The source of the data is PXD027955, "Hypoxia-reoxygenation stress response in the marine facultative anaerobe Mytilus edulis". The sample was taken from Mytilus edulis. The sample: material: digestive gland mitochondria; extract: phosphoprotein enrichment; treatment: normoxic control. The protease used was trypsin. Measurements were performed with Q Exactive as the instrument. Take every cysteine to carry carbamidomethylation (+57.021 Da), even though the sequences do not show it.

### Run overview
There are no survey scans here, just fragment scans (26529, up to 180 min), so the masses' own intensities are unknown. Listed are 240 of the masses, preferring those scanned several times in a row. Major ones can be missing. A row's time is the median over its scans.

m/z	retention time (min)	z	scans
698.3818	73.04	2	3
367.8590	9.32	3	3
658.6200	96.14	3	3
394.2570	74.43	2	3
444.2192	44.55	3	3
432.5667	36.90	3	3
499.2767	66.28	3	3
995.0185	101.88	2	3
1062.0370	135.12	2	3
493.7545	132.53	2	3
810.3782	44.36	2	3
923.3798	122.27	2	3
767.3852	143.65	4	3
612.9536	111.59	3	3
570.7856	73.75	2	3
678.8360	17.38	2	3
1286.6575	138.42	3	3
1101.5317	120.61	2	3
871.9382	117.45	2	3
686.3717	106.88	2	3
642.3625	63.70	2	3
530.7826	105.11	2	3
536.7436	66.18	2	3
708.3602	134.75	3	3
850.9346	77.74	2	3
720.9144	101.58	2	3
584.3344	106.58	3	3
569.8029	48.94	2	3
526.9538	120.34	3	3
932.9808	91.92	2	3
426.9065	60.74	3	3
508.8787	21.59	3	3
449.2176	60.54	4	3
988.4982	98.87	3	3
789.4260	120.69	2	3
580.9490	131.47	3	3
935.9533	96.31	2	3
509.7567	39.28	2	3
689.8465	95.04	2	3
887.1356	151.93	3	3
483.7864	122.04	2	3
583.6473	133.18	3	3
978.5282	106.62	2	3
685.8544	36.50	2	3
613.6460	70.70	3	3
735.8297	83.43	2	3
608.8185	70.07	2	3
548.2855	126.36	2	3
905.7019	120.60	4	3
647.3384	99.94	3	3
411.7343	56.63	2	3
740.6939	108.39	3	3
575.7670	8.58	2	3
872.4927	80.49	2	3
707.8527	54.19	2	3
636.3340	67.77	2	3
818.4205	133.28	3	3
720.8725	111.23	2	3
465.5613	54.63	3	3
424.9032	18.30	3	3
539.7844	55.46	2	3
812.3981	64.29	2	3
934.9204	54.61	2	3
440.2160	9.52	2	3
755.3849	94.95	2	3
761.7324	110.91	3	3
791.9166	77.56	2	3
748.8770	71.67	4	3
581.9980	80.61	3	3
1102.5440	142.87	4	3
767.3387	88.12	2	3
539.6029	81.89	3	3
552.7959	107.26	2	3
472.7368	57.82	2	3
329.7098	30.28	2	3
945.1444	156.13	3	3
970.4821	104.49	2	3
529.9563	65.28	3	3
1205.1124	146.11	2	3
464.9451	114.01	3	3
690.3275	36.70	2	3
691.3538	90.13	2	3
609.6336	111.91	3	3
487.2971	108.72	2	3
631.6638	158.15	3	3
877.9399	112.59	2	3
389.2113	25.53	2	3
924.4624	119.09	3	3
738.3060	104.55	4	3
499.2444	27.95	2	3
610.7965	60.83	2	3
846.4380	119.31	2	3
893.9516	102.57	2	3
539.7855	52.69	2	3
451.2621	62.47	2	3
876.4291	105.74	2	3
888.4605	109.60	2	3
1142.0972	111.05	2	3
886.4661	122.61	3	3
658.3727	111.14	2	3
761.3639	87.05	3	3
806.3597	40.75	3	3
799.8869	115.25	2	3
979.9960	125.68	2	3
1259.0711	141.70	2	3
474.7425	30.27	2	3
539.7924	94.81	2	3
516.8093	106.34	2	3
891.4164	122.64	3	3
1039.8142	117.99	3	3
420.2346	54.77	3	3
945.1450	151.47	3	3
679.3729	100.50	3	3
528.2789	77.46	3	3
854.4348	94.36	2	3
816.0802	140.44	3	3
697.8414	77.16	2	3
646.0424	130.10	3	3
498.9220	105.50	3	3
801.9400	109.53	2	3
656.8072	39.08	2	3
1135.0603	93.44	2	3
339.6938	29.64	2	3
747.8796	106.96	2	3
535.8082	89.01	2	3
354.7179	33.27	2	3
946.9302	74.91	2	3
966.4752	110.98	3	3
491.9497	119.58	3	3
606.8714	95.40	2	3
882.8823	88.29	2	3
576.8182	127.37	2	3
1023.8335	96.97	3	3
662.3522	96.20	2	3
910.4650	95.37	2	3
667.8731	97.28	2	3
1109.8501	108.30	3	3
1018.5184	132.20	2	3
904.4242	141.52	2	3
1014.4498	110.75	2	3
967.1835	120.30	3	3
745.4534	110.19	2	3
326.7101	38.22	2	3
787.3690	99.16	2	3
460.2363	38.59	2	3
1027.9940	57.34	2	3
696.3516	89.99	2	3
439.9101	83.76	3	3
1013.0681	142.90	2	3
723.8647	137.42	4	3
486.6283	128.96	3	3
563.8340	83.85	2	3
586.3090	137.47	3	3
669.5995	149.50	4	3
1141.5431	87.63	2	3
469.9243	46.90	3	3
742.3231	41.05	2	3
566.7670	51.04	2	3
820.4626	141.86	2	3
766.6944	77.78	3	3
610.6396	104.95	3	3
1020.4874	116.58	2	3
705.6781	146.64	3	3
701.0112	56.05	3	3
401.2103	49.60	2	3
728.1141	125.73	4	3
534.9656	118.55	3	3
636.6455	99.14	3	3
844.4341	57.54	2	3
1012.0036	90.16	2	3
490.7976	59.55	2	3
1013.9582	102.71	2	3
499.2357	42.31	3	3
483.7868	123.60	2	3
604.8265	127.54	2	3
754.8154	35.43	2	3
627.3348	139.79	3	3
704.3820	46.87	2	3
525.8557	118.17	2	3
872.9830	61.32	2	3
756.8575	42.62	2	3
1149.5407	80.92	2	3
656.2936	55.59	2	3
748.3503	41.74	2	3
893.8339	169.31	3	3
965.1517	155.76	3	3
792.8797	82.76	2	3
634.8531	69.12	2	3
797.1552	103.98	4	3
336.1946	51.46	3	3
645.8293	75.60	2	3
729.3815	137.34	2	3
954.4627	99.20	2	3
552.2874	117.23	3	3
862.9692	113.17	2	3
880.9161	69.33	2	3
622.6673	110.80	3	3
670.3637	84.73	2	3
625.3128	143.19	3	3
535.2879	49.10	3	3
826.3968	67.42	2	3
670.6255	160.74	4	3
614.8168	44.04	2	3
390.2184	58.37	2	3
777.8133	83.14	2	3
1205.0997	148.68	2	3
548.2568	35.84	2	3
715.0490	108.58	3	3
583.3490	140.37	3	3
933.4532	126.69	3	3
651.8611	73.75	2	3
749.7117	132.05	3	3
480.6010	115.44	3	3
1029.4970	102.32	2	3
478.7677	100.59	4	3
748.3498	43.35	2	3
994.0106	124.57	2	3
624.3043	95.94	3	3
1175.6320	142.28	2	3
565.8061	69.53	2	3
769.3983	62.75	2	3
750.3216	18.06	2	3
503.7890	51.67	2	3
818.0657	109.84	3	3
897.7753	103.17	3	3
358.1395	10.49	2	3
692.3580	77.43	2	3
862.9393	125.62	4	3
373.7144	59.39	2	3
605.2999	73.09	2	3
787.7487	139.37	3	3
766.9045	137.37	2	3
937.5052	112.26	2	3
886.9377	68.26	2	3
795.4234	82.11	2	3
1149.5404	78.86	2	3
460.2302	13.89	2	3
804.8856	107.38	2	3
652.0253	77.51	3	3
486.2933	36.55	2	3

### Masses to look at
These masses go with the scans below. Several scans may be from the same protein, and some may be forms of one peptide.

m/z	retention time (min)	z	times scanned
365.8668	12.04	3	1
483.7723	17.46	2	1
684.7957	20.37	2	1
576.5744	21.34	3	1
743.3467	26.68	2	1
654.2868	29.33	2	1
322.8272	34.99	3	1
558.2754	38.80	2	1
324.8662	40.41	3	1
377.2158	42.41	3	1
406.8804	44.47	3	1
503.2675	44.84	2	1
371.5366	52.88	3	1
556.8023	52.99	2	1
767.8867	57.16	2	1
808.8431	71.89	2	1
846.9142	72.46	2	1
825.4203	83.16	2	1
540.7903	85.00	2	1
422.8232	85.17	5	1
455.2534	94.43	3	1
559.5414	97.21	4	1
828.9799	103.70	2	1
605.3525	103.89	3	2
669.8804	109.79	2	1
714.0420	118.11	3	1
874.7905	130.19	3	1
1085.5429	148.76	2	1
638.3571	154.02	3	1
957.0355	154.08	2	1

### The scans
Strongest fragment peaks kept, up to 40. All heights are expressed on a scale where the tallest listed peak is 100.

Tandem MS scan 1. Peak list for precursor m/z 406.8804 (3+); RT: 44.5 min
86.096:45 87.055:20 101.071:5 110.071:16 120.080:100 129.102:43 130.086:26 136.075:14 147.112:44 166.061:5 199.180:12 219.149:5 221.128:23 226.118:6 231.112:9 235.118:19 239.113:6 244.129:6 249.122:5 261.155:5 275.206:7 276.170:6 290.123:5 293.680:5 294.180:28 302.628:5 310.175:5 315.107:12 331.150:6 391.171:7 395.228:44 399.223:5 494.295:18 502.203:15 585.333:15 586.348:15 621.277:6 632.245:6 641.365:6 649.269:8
Peptide matches:
1. NPHTQFVTFK (99%)
From: Small ribosomal subunit protein mS25 (MEDL_35000, A0A8S3SXW2)
Labelled peaks:
ion	m/z
a1	87.055
imm. Q	101.071
imm. H	110.071
imm. F	120.080
y1-H2O	129.102
y1-NH3	130.086
y1	147.112
int(TF-CO)	221.128
int(TF-H2O)	231.112
int(PH)	235.118
int(HT)	239.113
int(TF)	249.122
y2-H2O	276.170
y2	294.180
b3-H2O	331.150
y3	395.228
y4	494.295
y5	641.365

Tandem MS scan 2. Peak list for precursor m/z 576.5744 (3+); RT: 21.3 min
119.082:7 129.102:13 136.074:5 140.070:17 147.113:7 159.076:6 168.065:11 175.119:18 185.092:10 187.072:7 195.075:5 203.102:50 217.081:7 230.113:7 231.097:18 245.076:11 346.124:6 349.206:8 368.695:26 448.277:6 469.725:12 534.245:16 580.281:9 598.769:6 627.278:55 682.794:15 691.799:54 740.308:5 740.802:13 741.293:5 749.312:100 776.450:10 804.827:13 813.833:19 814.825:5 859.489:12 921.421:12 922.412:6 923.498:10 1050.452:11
Peptide matches:
1. TEDEGEESDRNYQR (99%)
From: Methenyltetrahydrofolate synthase domain-containing protein (MEDL_30568, A0A8S3SCC6)
Labelled peaks:
ion	m/z
imm. Y	136.074
int(EG-CO)	159.076
y1	175.119
int(EG)	187.072
a2	203.102
int(ES)	217.081
b2	231.097
int(ED)	245.076
b3	346.124
y5 2+	368.695
y7 2+	469.725
y8 2+	534.245
y4	580.281
y9 2+	598.769
y10 2+	627.278
y11-H2O 2+	682.794
y11 2+	691.799
y12-H2O 2+	740.308
y12-NH3 2+	740.802
y12 2+	749.312
y13-H2O 2+	804.827
y13 2+	813.833
y7-NH3	921.421
y8-NH3	1050.452

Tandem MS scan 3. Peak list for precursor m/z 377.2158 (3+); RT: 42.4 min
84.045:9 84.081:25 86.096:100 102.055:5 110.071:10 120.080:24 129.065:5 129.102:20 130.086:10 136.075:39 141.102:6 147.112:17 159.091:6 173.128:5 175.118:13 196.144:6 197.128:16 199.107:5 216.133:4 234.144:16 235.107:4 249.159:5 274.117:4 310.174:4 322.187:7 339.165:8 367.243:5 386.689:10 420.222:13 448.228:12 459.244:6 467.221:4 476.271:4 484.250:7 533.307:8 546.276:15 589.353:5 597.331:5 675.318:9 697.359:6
Peptide matches:
1. KNPSGIIWSK (99%)
From: Methenyltetrahydrofolate synthase domain-containing protein (MEDL_30568, A0A8S3SCC6)
Labelled peaks:
ion	m/z
imm. K-NH3	84.081
imm. L/I	86.096
y1-H2O	129.102
y1-NH3	130.086
y1	147.112
imm. W	159.091
y2-H2O	216.133
y2	234.144
int(WS)	274.117
b3-H2O	322.187
y3	420.222
b5-NH3	467.221
b5	484.250
y4	533.307
b6	597.331

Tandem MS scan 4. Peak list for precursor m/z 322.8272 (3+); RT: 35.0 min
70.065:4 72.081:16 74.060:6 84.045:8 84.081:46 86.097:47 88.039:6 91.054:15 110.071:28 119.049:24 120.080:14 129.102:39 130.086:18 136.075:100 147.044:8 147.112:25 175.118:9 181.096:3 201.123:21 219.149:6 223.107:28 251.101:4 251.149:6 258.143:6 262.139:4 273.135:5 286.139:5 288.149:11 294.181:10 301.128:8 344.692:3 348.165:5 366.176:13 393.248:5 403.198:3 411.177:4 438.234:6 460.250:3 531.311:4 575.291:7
Peptide matches:
1. YDLHYQK (98%)
From: ACP6 (MEDL_33245, A0A8S3SM56)
Labelled peaks:
ion	m/z
y1 2+	74.060
imm. Q-NH3	84.045
imm. K-NH3	84.081
imm. L/I	86.097
imm. D	88.039
imm. H	110.071
y1-H2O	129.102
y1-NH3	130.086
imm. Y	136.075
y1	147.112
a2	251.101
int(LH)	251.149
y2-NH3	258.143
int(HY-CO)	273.135
y4 2+	288.149
int(HY)	301.128
y5 2+	344.692
int(DLH)	366.176
y3	438.234
y4	575.291

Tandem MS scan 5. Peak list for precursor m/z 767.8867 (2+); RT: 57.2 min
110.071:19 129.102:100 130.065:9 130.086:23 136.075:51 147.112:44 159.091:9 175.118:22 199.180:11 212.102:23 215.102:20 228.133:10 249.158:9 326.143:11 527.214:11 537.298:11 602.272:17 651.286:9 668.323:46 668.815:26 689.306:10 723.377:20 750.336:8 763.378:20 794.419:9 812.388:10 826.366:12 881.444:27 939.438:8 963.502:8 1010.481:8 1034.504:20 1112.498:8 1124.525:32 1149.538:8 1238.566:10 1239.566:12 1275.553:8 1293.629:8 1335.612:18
Peptide matches:
1. KAPNNESAWNYLK (99%)
From: Protein farnesyltransferase/geranylgeranyltransferase type-1 subunit alpha (MEDL_57126, A0A8S3UN23)
Labelled peaks:
ion	m/z
y1-H2O	129.102
y1-NH3	130.086
imm. Y	136.075
y1	147.112
imm. W	159.091
int(PN)	212.102
int(PNN)	326.143
y4	537.298
y11 2+	668.323
y5	723.377
y6	794.419
b8	812.388
y7	881.444
y8	1010.481
b10	1112.498
y9	1124.525
y10	1238.566
y10 13C	1239.566
b11	1275.553
y11	1335.612

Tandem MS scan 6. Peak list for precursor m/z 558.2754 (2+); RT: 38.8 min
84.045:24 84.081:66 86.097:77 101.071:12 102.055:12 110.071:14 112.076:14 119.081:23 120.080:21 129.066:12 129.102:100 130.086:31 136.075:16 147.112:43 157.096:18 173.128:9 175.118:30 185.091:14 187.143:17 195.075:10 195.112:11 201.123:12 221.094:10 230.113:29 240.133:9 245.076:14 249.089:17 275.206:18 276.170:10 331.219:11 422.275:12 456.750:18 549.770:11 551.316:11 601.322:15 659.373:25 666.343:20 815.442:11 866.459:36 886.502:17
Peptide matches:
1. M[Oxidation]TSLDEFKK picked at isotope +1 (99%)
From: Methenyltetrahydrofolate synthase domain-containing protein (MEDL_30568, A0A8S3SCC6)
Labelled peaks:
ion	m/z
imm. E-H2O	84.045
imm. K-NH3	84.081
imm. L/I	86.097
imm. E	102.055
imm. F	120.080
y1-H2O	129.102
y1-NH3	130.086
y1	147.112
b2-CH4SO	185.091
a2	221.094
b2	249.089
y2	275.206
y3	422.275
y4	551.316
y5	666.343
y7	866.459

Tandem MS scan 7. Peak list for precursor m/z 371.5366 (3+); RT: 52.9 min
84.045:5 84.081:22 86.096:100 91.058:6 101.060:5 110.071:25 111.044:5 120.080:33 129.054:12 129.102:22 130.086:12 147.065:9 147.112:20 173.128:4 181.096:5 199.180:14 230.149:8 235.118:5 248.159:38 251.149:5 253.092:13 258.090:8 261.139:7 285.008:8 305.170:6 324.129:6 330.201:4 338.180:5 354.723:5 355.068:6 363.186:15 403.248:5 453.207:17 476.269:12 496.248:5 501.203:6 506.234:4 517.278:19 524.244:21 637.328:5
Peptide matches:
1. SLHDALLDTK (99%)
From: EIF3M (MEDL_783, A0A8S3PUC6)
Labelled peaks:
ion	m/z
imm. K-NH3	84.081
imm. L/I	86.096
imm. H	110.071
y1-H2O	129.102
y1-NH3	130.086
y1	147.112
a2	173.128
y2-H2O	230.149
y2	248.159
int(LH)	251.149
int(HD)	253.092
int(HDA)	324.129
b3	338.180
y3	363.186
b4	453.207
y4	476.269
a5	496.248
b5-H2O	506.234
b5	524.244
b6	637.328

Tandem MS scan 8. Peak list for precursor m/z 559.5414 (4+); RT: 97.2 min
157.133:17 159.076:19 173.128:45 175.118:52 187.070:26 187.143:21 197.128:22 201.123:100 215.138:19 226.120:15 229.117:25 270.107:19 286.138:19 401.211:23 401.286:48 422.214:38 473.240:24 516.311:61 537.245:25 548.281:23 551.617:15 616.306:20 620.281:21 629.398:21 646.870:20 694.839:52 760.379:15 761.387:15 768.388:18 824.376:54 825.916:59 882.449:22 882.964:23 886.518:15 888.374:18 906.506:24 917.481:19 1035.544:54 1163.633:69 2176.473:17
Peptide matches:
1. LADATIDEDKKENYLDLLR (99%)
From: Nuclear pore complex protein Nup85 (MEDL_28871, A0A8S3S7P3)
Labelled peaks:
ion	m/z
a2	157.133
y1	175.118
y3	401.286
y4	516.311
y5	629.398
y13 2+	825.916
y14 2+	882.449
y7	906.506
y8	1035.544
y9	1163.633

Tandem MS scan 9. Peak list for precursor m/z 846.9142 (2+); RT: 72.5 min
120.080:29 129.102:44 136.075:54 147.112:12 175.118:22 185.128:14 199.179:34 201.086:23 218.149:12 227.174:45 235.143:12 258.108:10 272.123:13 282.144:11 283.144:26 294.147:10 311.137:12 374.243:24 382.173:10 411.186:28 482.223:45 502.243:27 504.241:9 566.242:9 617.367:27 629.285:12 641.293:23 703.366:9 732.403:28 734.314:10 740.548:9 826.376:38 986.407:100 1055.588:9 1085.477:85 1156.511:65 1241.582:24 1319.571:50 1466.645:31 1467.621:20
Peptide matches:
1. LLFYAVCGQHEAER (99%)
From: ACP6 (MEDL_33245, A0A8S3SM56)
Labelled peaks:
ion	m/z
imm. F	120.080
imm. Y	136.075
y1	175.118
a2	199.179
int(EA)	201.086
b2	227.174
int(FY-CO)	283.144
int(FY)	311.137
b3	374.243
int(FYA)	382.173
y4	504.241
y5	641.293
y7	826.376
y8	986.407
y9	1085.477
y10	1156.511
y11	1319.571
y12	1466.645

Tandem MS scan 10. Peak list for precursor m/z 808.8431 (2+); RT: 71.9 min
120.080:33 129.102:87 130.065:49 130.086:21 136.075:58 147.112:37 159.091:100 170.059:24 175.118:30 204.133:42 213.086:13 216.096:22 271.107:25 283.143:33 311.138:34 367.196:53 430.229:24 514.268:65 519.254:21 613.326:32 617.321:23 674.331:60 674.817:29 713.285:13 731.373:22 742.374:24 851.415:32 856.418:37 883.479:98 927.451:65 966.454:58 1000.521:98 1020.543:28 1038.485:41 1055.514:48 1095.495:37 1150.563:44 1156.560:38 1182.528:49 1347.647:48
Peptide matches:
1. EGTM[Oxidation]SEDSFIEEAR (90%)
From: Tyrosine-protein kinase (MEDL_55838, A0A8S3UN54)
Labelled peaks:
ion	m/z
imm. F	120.080
y1	175.118
y5	617.321
y7	851.415
y8	966.454
y9	1095.495
y10	1182.528

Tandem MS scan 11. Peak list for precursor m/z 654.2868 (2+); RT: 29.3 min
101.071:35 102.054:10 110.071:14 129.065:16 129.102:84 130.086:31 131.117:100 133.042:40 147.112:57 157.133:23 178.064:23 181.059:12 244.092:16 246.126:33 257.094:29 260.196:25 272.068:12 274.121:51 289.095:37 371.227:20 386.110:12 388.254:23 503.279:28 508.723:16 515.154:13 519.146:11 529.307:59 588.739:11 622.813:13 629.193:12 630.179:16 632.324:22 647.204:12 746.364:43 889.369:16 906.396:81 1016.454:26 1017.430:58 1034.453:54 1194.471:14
Peptide matches:
1. LCQCNDEQLK (98%)
From: Gasdermin pore forming domain-containing protein (MEDL_1175, A0A8S3PQT0)
Labelled peaks:
ion	m/z
imm. Q	101.071
imm. E	102.054
y1-H2O	129.102
y1-NH3	130.086
imm. C(cam)	133.042
y1	147.112
a2	246.126
y2	260.196
b2	274.121
int(CQ)	289.095
y3-NH3	371.227
y3	388.254
y8-H2O 2+	508.723
int(CNDE)	519.146
y9-H2O 2+	588.739
y5	632.324
y6	746.364
y7-NH3	889.369
y7	906.396
y8-NH3	1017.430
y8	1034.453

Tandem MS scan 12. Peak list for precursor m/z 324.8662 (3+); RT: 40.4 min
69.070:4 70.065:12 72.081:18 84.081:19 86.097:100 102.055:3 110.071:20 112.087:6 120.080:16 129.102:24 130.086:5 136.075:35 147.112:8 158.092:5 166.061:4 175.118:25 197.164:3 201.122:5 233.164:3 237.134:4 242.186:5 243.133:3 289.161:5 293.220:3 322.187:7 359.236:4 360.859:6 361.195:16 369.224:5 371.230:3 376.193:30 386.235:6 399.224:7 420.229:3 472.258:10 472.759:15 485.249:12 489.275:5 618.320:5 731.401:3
Peptide matches:
1. LKIEISNR (99%)
From: Methenyltetrahydrofolate synthase domain-containing protein (MEDL_30568, A0A8S3SCC6)
Labelled peaks:
ion	m/z
imm. K-NH3	84.081
imm. L/I	86.097
imm. E	102.055
imm. R-NH3	112.087
y1-NH3	158.092
y1	175.118
int(IS)	201.122
b2	242.186
int(IE)	243.133
y2	289.161
int(KIE)	371.230
y3	376.193
y4	489.275
y5	618.320
y6	731.401

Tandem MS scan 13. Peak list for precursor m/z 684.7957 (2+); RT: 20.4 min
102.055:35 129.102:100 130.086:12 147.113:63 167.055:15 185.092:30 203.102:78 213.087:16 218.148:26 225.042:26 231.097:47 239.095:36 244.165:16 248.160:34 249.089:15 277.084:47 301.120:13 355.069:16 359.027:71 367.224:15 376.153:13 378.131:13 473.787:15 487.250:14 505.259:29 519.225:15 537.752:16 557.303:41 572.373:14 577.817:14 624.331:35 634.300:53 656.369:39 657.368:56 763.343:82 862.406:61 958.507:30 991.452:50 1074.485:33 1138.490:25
Peptide matches:
1. TEM[Oxidation]EVEEEQTK (99%)
From: Small ribosomal subunit protein mS25 (MEDL_35000, A0A8S3SXW2)
Labelled peaks:
ion	m/z
imm. E	102.055
y1-H2O	129.102
y1-NH3	130.086
y1	147.113
a2	203.102
b2-H2O	213.087
b2	231.097
y2	248.160
int(EM[Oxidation]-CO)	249.089
int(EM[Oxidation])	277.084
int(M[Oxidation]EV)	376.153
b3	378.131
y4-H2O	487.250
y4	505.259
y5	634.300
y6	763.343
y7	862.406
y8	991.452
y9-CH4SO	1074.485
y9	1138.490

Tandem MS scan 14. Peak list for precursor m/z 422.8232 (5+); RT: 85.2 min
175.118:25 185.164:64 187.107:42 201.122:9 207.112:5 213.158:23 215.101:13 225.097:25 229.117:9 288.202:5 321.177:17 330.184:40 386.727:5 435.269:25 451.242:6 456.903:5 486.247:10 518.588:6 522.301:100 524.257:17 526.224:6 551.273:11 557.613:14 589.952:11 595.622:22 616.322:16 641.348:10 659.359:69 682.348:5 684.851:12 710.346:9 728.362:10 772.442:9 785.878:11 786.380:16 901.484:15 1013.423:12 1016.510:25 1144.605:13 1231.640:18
Peptide matches:
1. LVIDVDSHSKDEIHSFIR (99%)
From: Small ribosomal subunit protein mS25 (MEDL_35000, A0A8S3SXW2)
Labelled peaks:
ion	m/z
y1	175.118
a2	185.164
int(DV-CO)	187.107
int(ID-CO)	201.122
b2	213.158
int(DV)	215.101
int(SH)	225.097
int(ID)	229.117
y2	288.202
y5-H2O 2+	321.177
y5 2+	330.184
y6 2+	386.727
y3	435.269
y7 2+	451.242
y11 3+	456.903
y4	522.301
y13 3+	524.257
y15 3+	595.622
y10 2+	616.322
y5-H2O	641.348
y5	659.359
y11 2+	684.851
y12 2+	728.362
y6	772.442
y13 2+	785.878
b14-NH3 2+	786.380
y7	901.484
y8	1016.510
y9	1144.605
y10	1231.640

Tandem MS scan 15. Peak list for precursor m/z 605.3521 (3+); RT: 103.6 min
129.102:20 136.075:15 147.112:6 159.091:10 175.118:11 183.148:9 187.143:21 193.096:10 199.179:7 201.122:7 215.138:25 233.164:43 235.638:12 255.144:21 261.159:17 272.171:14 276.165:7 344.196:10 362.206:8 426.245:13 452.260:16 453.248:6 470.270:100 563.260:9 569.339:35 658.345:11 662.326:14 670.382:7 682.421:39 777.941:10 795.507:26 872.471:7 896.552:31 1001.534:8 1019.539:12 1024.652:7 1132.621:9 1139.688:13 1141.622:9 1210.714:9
Peptide matches:
1. FLTLEADKTLLVPTPR (99%)
From: Methenyltetrahydrofolate synthase domain-containing protein (MEDL_30568, A0A8S3SCC6)
Labelled peaks:
ion	m/z
y1	175.118
int(LT-CO)	187.143
int(LT)	215.138
a2	233.164
y4 2+	235.638
y2-NH3	255.144
b2	261.159
y2	272.171
y5-H2O 2+	276.165
b3-H2O	344.196
b3	362.206
y4-H2O	452.260
y4-NH3	453.248
y4	470.270
y5	569.339
y12 2+	670.382
y6	682.421
y7	795.507
y8	896.552
b9-H2O	1001.534
b9	1019.539
y9	1024.652
b10	1132.621
y11	1210.714

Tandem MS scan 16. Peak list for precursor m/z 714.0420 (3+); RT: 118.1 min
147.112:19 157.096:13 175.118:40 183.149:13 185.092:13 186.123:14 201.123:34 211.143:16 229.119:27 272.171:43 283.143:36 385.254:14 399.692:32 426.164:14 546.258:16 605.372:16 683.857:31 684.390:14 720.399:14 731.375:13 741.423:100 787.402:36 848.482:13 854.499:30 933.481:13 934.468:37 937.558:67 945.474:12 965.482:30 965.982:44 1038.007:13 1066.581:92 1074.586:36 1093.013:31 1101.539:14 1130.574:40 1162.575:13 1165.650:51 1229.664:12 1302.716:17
Peptide matches:
1. LPSFESLHVEM[Oxidation]LGGEIIPR (99%)
From: DDB1 (MEDL_36948, A0A8S3SVY9)
Labelled peaks:
ion	m/z
y1	175.118
a2	183.149
b2	211.143
y2	272.171
y3	385.254
y12 2+	683.857
y7	741.423
y8	854.499
y17-CH4SO 2+	933.481
y17 2+	965.482
y17 2+ 13C	965.982
y10-CH4SO	1066.581
y10	1130.574
y11-CH4SO	1165.650
y12-CH4SO	1302.716

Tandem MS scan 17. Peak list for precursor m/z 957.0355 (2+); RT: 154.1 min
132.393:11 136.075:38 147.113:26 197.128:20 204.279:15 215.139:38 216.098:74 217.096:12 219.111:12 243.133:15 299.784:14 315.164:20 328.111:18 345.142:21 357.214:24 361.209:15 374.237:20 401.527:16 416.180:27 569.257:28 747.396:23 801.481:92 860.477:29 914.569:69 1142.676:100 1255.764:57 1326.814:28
Peptide matches:
1. EISQEALDLISNLLQVK (99%)
From: Serine/threonine-protein kinase (MEDL_68770, A0A8S3VJV4)
Labelled peaks:
ion	m/z
y1	147.113
a2	215.139
int(SQ)	216.098
b2	243.133
int(ISN)	315.164
int(SQE)	345.142
y3-NH3	357.214
y3	374.237
int(SQEA)	416.180
b5-H2O	569.257
y7	801.481
y8	914.569
y10	1142.676
y11	1255.764
y12	1326.814

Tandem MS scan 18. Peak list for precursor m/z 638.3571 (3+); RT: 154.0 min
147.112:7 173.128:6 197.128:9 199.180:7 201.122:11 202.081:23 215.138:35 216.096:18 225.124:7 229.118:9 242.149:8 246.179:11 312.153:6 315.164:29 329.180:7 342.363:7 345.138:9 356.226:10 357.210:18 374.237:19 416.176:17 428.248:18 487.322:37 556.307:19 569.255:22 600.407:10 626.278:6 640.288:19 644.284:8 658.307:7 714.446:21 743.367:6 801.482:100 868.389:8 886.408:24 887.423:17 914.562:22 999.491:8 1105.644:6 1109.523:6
The same neutral mass as scan 17, at another charge and at about the same time. The peaks in common include that scan's y1, y3, y7 and y8.
Peptide matches:
1. EISQEALDLISNLLQVK (99%)
From: Serine/threonine-protein kinase (MEDL_68770, A0A8S3VJV4)
Labelled peaks:
ion	m/z
y1	147.112
int(IS-CO)	173.128
int(IS)	201.122
int(SN)	202.081
a2	215.138
int(SQ)	216.096
b2-H2O	225.124
int(LD)	229.118
int(LQ)	242.149
y2	246.179
b3-H2O	312.153
int(ISN)	315.164
int(ISQ)	329.180
int(SQE)	345.138
y3-H2O	356.226
y3-NH3	357.210
y3	374.237
int(SQEA)	416.176
int(LISN)	428.248
y4	487.322
b5-H2O	569.255
y5	600.407
b6-H2O	640.288
b6	658.307
y6	714.446
y7	801.482
b8-H2O	868.389
b8	886.408
y8	914.562
b9	999.491

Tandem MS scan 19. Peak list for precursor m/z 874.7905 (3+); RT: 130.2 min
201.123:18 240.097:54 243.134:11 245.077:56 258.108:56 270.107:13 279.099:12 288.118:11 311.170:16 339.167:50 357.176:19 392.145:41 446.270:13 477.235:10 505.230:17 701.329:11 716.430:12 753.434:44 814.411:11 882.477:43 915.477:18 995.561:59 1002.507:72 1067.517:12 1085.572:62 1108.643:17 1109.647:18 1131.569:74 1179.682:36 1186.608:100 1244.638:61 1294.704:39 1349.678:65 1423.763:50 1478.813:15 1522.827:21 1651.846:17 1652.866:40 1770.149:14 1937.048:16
Peptide matches: no peptide assigned

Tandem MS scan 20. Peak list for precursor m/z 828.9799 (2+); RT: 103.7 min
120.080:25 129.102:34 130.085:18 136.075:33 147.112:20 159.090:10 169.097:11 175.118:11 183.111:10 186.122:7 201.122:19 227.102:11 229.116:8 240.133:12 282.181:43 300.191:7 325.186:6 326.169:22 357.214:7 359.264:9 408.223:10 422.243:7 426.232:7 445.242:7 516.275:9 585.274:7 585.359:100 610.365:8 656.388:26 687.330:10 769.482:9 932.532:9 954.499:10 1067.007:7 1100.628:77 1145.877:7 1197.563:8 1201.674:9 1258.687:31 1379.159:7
Peptide matches:
1. ISVVGTPAYLAPEVLK (99%)
From: Serine/threonine-protein kinase (MEDL_68770, A0A8S3VJV4)
Labelled peaks:
ion	m/z
y1-H2O	129.102
y1-NH3	130.085
imm. Y	136.075
y1	147.112
int(PA)	169.097
b2-H2O	183.111
b2	201.122
int(PE)	227.102
int(EV)	229.116
b3-H2O	282.181
b3	300.191
int(PEV)	326.169
int(VVGT)	357.214
y3	359.264
int(PAYL)	445.242
y5	585.359
y6	656.388
y7	769.482
y8	932.532
y10	1100.628
y11	1201.674
y12	1258.687

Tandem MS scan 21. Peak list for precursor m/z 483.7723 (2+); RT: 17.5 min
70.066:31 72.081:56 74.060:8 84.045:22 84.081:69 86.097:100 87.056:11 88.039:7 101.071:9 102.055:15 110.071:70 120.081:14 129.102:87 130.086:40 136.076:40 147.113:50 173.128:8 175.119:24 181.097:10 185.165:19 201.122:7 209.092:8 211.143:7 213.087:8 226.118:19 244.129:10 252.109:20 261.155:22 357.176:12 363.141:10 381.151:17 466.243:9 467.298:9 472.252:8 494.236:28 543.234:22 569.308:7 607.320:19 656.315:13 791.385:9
Peptide matches:
1. HNELIVNK (99%)
From: Gasdermin pore forming domain-containing protein (MEDL_1175, A0A8S3PQT0)
Labelled peaks:
ion	m/z
imm. V	72.081
imm. E-H2O	84.045
imm. K-NH3	84.081
imm. L/I	86.097
imm. N	87.056
imm. E	102.055
imm. H	110.071
y1-H2O	129.102
y1-NH3	130.086
y1	147.113
y2-NH3	244.129
b2	252.109
y2	261.155
int(NEL)	357.176
b3-H2O	363.141
b3	381.151
a4	466.243
b4	494.236
b5	607.320

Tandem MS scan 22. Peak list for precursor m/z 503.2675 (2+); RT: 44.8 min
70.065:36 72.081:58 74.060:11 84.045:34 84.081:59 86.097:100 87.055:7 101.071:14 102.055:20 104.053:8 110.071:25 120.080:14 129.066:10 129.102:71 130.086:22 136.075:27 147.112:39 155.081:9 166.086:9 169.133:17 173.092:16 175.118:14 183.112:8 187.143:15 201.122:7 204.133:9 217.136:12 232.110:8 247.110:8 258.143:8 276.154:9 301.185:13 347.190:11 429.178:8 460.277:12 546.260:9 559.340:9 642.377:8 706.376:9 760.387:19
Peptide matches:
1. EAVM[Oxidation]VLAEK (99%)
From: SLC35C1 (MEDL_7325, A0A8S3Q6Q8)
Labelled peaks:
ion	m/z
imm. V	72.081
imm. E-H2O	84.045
imm. K-NH3	84.081
imm. L/I	86.097
a1	102.055
imm. M	104.053
y1-H2O	129.102
y1-NH3	130.086
y1	147.112
a2	173.092
int(VM[Oxidation])	247.110
y2-H2O	258.143
y2	276.154
y3	347.190
b4-H2O	429.178
y4	460.277
b5	546.260
y5	559.340
y6-CH4SO	642.377
y6	706.376

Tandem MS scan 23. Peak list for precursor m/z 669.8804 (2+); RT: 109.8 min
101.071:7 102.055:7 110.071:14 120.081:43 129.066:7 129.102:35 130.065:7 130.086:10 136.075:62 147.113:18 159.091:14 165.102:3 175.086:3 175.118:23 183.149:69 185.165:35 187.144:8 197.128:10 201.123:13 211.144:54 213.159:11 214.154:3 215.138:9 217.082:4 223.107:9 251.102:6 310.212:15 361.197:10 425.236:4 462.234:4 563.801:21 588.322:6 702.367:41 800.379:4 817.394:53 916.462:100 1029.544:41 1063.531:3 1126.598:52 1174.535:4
Peptide matches:
1. VLPLVDNNIWR (99%)
From: SLC35C1 (MEDL_7325, A0A8S3Q6Q8)
Labelled peaks:
ion	m/z
imm. W	159.091
y1	175.118
int(LP-CO)	183.149
a2	185.165
int(LP)	211.144
b2	213.159
b3	310.212
y2	361.197
int(PLVD)	425.236
y9 2+	563.801
y4	588.322
y5	702.367
y6	817.394
y7	916.462
y8	1029.544
y9	1126.598

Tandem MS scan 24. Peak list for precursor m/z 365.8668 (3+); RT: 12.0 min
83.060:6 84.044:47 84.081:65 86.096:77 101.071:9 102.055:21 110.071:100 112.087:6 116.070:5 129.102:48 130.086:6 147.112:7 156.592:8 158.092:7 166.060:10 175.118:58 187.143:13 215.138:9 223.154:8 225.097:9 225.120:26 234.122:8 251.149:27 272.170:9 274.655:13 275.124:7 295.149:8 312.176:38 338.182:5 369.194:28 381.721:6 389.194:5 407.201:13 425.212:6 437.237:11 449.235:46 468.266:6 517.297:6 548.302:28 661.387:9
Peptide matches:
1. KLEEQVGHR (95%)
From: Serine/threonine-protein kinase (MEDL_68770, A0A8S3VJV4)
Labelled peaks:
ion	m/z
imm. E-H2O	84.044
imm. K-NH3	84.081
imm. L/I	86.096
imm. Q	101.071
imm. E	102.055
imm. H	110.071
imm. R-NH3	112.087
y2 2+	156.592
y1-NH3	158.092
y1	175.118
y2-NH3	295.149
y2	312.176
y3	369.194
y4	468.266
Another precursor seems to contribute: LHSSM[Oxidation]ETLVHHR, charge 4, m/z 366.43; its peaks: b2 251.149, b3 338.182, b4 425.212, y3 449.235, y4 548.302, y5 661.387

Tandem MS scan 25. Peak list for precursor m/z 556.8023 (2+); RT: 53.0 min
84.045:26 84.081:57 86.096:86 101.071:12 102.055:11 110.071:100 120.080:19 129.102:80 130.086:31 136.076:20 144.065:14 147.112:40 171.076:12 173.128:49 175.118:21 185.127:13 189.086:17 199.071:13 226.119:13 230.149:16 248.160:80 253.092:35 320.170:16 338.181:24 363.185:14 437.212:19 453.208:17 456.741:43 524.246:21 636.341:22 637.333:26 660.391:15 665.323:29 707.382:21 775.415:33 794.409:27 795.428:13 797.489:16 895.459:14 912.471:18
Same neutral mass as scan 7, in a different charge state and at about the same time. Shared peaks include scan 7's b3, b4, b5, b6, y1, y2 and y3.
Peptide matches:
1. SLHDALLDTK (99%)
From: EIF3M (MEDL_783, A0A8S3PUC6)
Labelled peaks:
ion	m/z
imm. K-NH3	84.081
imm. L/I	86.096
imm. H	110.071
y1-H2O	129.102
y1-NH3	130.086
y1	147.112
a2	173.128
int(AL)	185.127
y2-H2O	230.149
y2	248.160
int(HD)	253.092
b3-H2O	320.170
b3	338.181
y3	363.185
int(LHDA)	437.212
b4	453.208
y8 2+	456.741
b5	524.246
b6	637.333
y6	660.391
y7	775.415
y8-NH3	895.459
y8	912.471

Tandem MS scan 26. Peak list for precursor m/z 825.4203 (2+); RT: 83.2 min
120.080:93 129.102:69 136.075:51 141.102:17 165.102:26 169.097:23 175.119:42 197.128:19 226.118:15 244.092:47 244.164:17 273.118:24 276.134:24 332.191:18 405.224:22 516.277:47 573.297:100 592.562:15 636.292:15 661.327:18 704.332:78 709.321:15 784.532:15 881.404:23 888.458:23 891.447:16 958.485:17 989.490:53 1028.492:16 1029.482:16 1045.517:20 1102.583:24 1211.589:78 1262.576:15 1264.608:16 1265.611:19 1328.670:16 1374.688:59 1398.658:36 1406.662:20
Peptide matches:
1. FQSGQLTAIMGPSGAGK (99%)
From: ABCG1 (MEDL_22375, A0A8S3RJC9)
Labelled peaks:
ion	m/z
imm. F	120.080
y1-H2O	129.102
int(QSG)	273.118
b2	276.134
y4	332.191
y6	516.277
y7	573.297
b6	661.327
y8	704.332
y10	888.458
y11	989.490
y12	1102.583
y15	1374.688

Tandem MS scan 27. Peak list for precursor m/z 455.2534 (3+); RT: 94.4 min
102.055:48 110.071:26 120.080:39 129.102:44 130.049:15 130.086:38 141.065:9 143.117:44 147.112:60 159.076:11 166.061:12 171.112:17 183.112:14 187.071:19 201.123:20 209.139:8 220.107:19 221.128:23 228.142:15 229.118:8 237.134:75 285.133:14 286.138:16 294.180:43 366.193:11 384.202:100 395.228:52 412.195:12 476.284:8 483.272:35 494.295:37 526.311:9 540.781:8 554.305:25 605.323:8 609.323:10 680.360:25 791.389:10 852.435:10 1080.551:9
Peptide matches:
1. LGIDLDKDFTVK (99%)
From: Failed axon connections homolog (MEDL_43008, A0A8S3TF18)
Labelled peaks:
ion	m/z
imm. F	120.080
y1-H2O	129.102
y1-NH3	130.086
a2	143.117
y1	147.112
b2	171.112
int(GID)	286.138
y4-H2O	476.284
y8 2+	483.272
y4	494.295
y9 2+	540.781
y5	609.323
y7	852.435
y9	1080.551

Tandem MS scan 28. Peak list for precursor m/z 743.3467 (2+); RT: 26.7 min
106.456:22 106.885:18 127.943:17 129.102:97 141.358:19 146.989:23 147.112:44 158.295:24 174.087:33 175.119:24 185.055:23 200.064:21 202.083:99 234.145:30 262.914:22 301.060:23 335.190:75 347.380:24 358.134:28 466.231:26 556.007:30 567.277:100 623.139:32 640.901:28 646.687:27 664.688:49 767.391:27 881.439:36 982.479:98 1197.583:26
Peptide matches:
1. NSSSQTNSITMTSK (99%)
From: GPR139 (MEDL_64459, A0A8S3V6C1)
Labelled peaks:
ion	m/z
y1-H2O	129.102
y1	147.112
a2	174.087
b2-NH3	185.055
b2	202.083
y2	234.145
y3	335.190
b4-H2O	358.134
y4	466.231
y5	567.277
y7	767.391
y8	881.439
y9	982.479
y11	1197.583

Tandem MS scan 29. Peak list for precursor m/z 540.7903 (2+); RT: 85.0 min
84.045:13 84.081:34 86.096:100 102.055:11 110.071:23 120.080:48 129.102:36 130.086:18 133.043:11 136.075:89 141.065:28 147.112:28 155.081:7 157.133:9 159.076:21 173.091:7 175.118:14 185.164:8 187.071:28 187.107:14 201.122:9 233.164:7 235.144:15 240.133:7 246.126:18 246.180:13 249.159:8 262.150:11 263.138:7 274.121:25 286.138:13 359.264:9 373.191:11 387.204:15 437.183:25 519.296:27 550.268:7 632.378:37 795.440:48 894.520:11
Peptide matches:
1. ADVYLCLVK (99%)
From: EIF3M (MEDL_783, A0A8S3PUC6)
Labelled peaks:
ion	m/z
imm. K-NH3	84.081
imm. L/I	86.096
y1-H2O	129.102
y1-NH3	130.086
imm. C(cam)	133.043
imm. Y	136.075
y1	147.112
a2	159.076
b2	187.071
int(VY-CO)	235.144
int(LC-CO)	246.126
y2	246.180
int(VY)	263.138
int(LC)	274.121
b3	286.138
y3	359.264
int(CLV)	373.191
int(LCL)	387.204
int(YLC)	437.183
y4	519.296
int(YLCL)	550.268
y5	632.378
y6	795.440

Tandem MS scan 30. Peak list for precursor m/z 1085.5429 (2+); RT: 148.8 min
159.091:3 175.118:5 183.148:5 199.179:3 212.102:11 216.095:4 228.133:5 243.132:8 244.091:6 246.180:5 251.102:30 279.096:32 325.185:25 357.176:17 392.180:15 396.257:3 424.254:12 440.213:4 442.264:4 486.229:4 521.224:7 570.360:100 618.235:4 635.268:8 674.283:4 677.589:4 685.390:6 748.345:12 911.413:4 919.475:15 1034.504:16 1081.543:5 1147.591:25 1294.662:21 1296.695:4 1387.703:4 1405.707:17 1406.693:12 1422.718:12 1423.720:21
Peptide matches:
1. EYIDNIQFLDSFDPNLVK (98%)
From: ACP6 (MEDL_33245, A0A8S3SM56)
Labelled peaks:
ion	m/z
int(PN)	212.102
int(NI)	228.133
y2	246.180
int(PNL)	325.185
int(YID)	392.180
int(PNLV)	424.254
int(DPNL)	440.213
b4	521.224
y5	570.360
b5-NH3	618.235
b5	635.268
y6	685.390
b6	748.345
y8	919.475
y9	1034.504
y10	1147.591
y11	1294.662
y12-NH3	1405.707
y12	1422.718

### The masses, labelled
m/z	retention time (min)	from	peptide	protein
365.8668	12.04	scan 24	KLEEQVGHR	Serine/threonine-protein kinase (A0A8S3VJV4)
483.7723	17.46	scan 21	HNELIVNK	Gasdermin pore forming domain-containing protein (A0A8S3PQT0)
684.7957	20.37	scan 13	TEM[Oxidation]EVEEEQTK	Small ribosomal subunit protein mS25 (A0A8S3SXW2)
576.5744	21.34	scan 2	TEDEGEESDRNYQR	Methenyltetrahydrofolate synthase domain-containing protein (A0A8S3SCC6)
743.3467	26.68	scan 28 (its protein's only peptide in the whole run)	NSSSQTNSITMTSK	GPR139 (A0A8S3V6C1) (rests on one peptide)
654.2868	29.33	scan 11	LCQCNDEQLK	Gasdermin pore forming domain-containing protein (A0A8S3PQT0)
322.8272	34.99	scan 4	YDLHYQK	ACP6 (A0A8S3SM56)
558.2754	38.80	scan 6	M[Oxidation]TSLDEFKK picked at isotope +1	Methenyltetrahydrofolate synthase domain-containing protein (A0A8S3SCC6)
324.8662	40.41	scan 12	LKIEISNR	Methenyltetrahydrofolate synthase domain-containing protein (A0A8S3SCC6)
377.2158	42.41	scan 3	KNPSGIIWSK	Methenyltetrahydrofolate synthase domain-containing protein (A0A8S3SCC6)
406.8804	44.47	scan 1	NPHTQFVTFK	Small ribosomal subunit protein mS25 (A0A8S3SXW2)
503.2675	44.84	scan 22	EAVM[Oxidation]VLAEK	SLC35C1 (A0A8S3Q6Q8)
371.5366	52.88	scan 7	SLHDALLDTK	EIF3M (A0A8S3PUC6)
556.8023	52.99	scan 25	SLHDALLDTK	EIF3M (A0A8S3PUC6)
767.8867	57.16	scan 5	KAPNNESAWNYLK	Protein farnesyltransferase/geranylgeranyltransferase type-1 subunit alpha (A0A8S3UN23)
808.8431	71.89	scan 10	EGTM[Oxidation]SEDSFIEEAR	Tyrosine-protein kinase (A0A8S3UN54)
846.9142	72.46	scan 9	LLFYAVCGQHEAER	ACP6 (A0A8S3SM56)
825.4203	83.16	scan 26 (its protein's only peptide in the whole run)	FQSGQLTAIMGPSGAGK	ABCG1 (A0A8S3RJC9) (rests on one peptide)
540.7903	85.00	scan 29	ADVYLCLVK	EIF3M (A0A8S3PUC6)
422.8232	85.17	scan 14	LVIDVDSHSKDEIHSFIR	Small ribosomal subunit protein mS25 (A0A8S3SXW2)
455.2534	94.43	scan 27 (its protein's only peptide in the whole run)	LGIDLDKDFTVK	Failed axon connections homolog (A0A8S3TF18) (rests on one peptide)
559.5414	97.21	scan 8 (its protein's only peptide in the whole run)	LADATIDEDKKENYLDLLR	Nuclear pore complex protein Nup85 (A0A8S3S7P3) (rests on one peptide)
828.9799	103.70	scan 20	ISVVGTPAYLAPEVLK	Serine/threonine-protein kinase (A0A8S3VJV4)
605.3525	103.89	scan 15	FLTLEADKTLLVPTPR	Methenyltetrahydrofolate synthase domain-containing protein (A0A8S3SCC6)
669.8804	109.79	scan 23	VLPLVDNNIWR	SLC35C1 (A0A8S3Q6Q8)
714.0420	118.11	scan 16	LPSFESLHVEM[Oxidation]LGGEIIPR	DDB1 (A0A8S3SVY9)
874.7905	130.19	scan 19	unlabelled	-
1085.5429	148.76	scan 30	EYIDNIQFLDSFDPNLVK	ACP6 (A0A8S3SM56)
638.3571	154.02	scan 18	EISQEALDLISNLLQVK	Serine/threonine-protein kinase (A0A8S3VJV4)
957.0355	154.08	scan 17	EISQEALDLISNLLQVK	Serine/threonine-protein kinase (A0A8S3VJV4)

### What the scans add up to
- Scans 1, 13 and 14: 3 peptides of Small ribosomal subunit protein mS25 (MEDL_35000, A0A8S3SXW2). These scans cover residues 59-68, 86-103 and 109-119 of its 165 residues.
- Scans 2, 3, 6, 12 and 15: 5 peptides of Methenyltetrahydrofolate synthase domain-containing protein (MEDL_30568, A0A8S3SCC6). These scans cover residues 59-67, 84-99, 227-236, 275-288 and 509-516 of its 542 residues.
- Scans 4, 9 and 30: 3 peptides of ACP6 (MEDL_33245, A0A8S3SM56). These scans cover residues 110-116, 146-163 and 293-306 of its 459 residues.
- Scans 7, 25 and 29: 2 peptides of EIF3M (MEDL_783, A0A8S3PUC6). These scans cover residues 66-74 and 112-121 of its 327 residues.
- Scans 11 and 21: 2 peptides of Gasdermin pore forming domain-containing protein (MEDL_1175, A0A8S3PQT0). These scans cover residues 354-361 and 411-420 of its 489 residues.
- Scans 17, 18, 20 and 24: 3 peptides of Serine/threonine-protein kinase (MEDL_68770, A0A8S3VJV4). These scans cover residues 675-690, 741-757 and 784-792 of its 842 residues.
- Scans 22 and 23: 2 peptides of SLC35C1 (MEDL_7325, A0A8S3Q6Q8). These scans cover residues 189-199 and 321-329 of its 337 residues.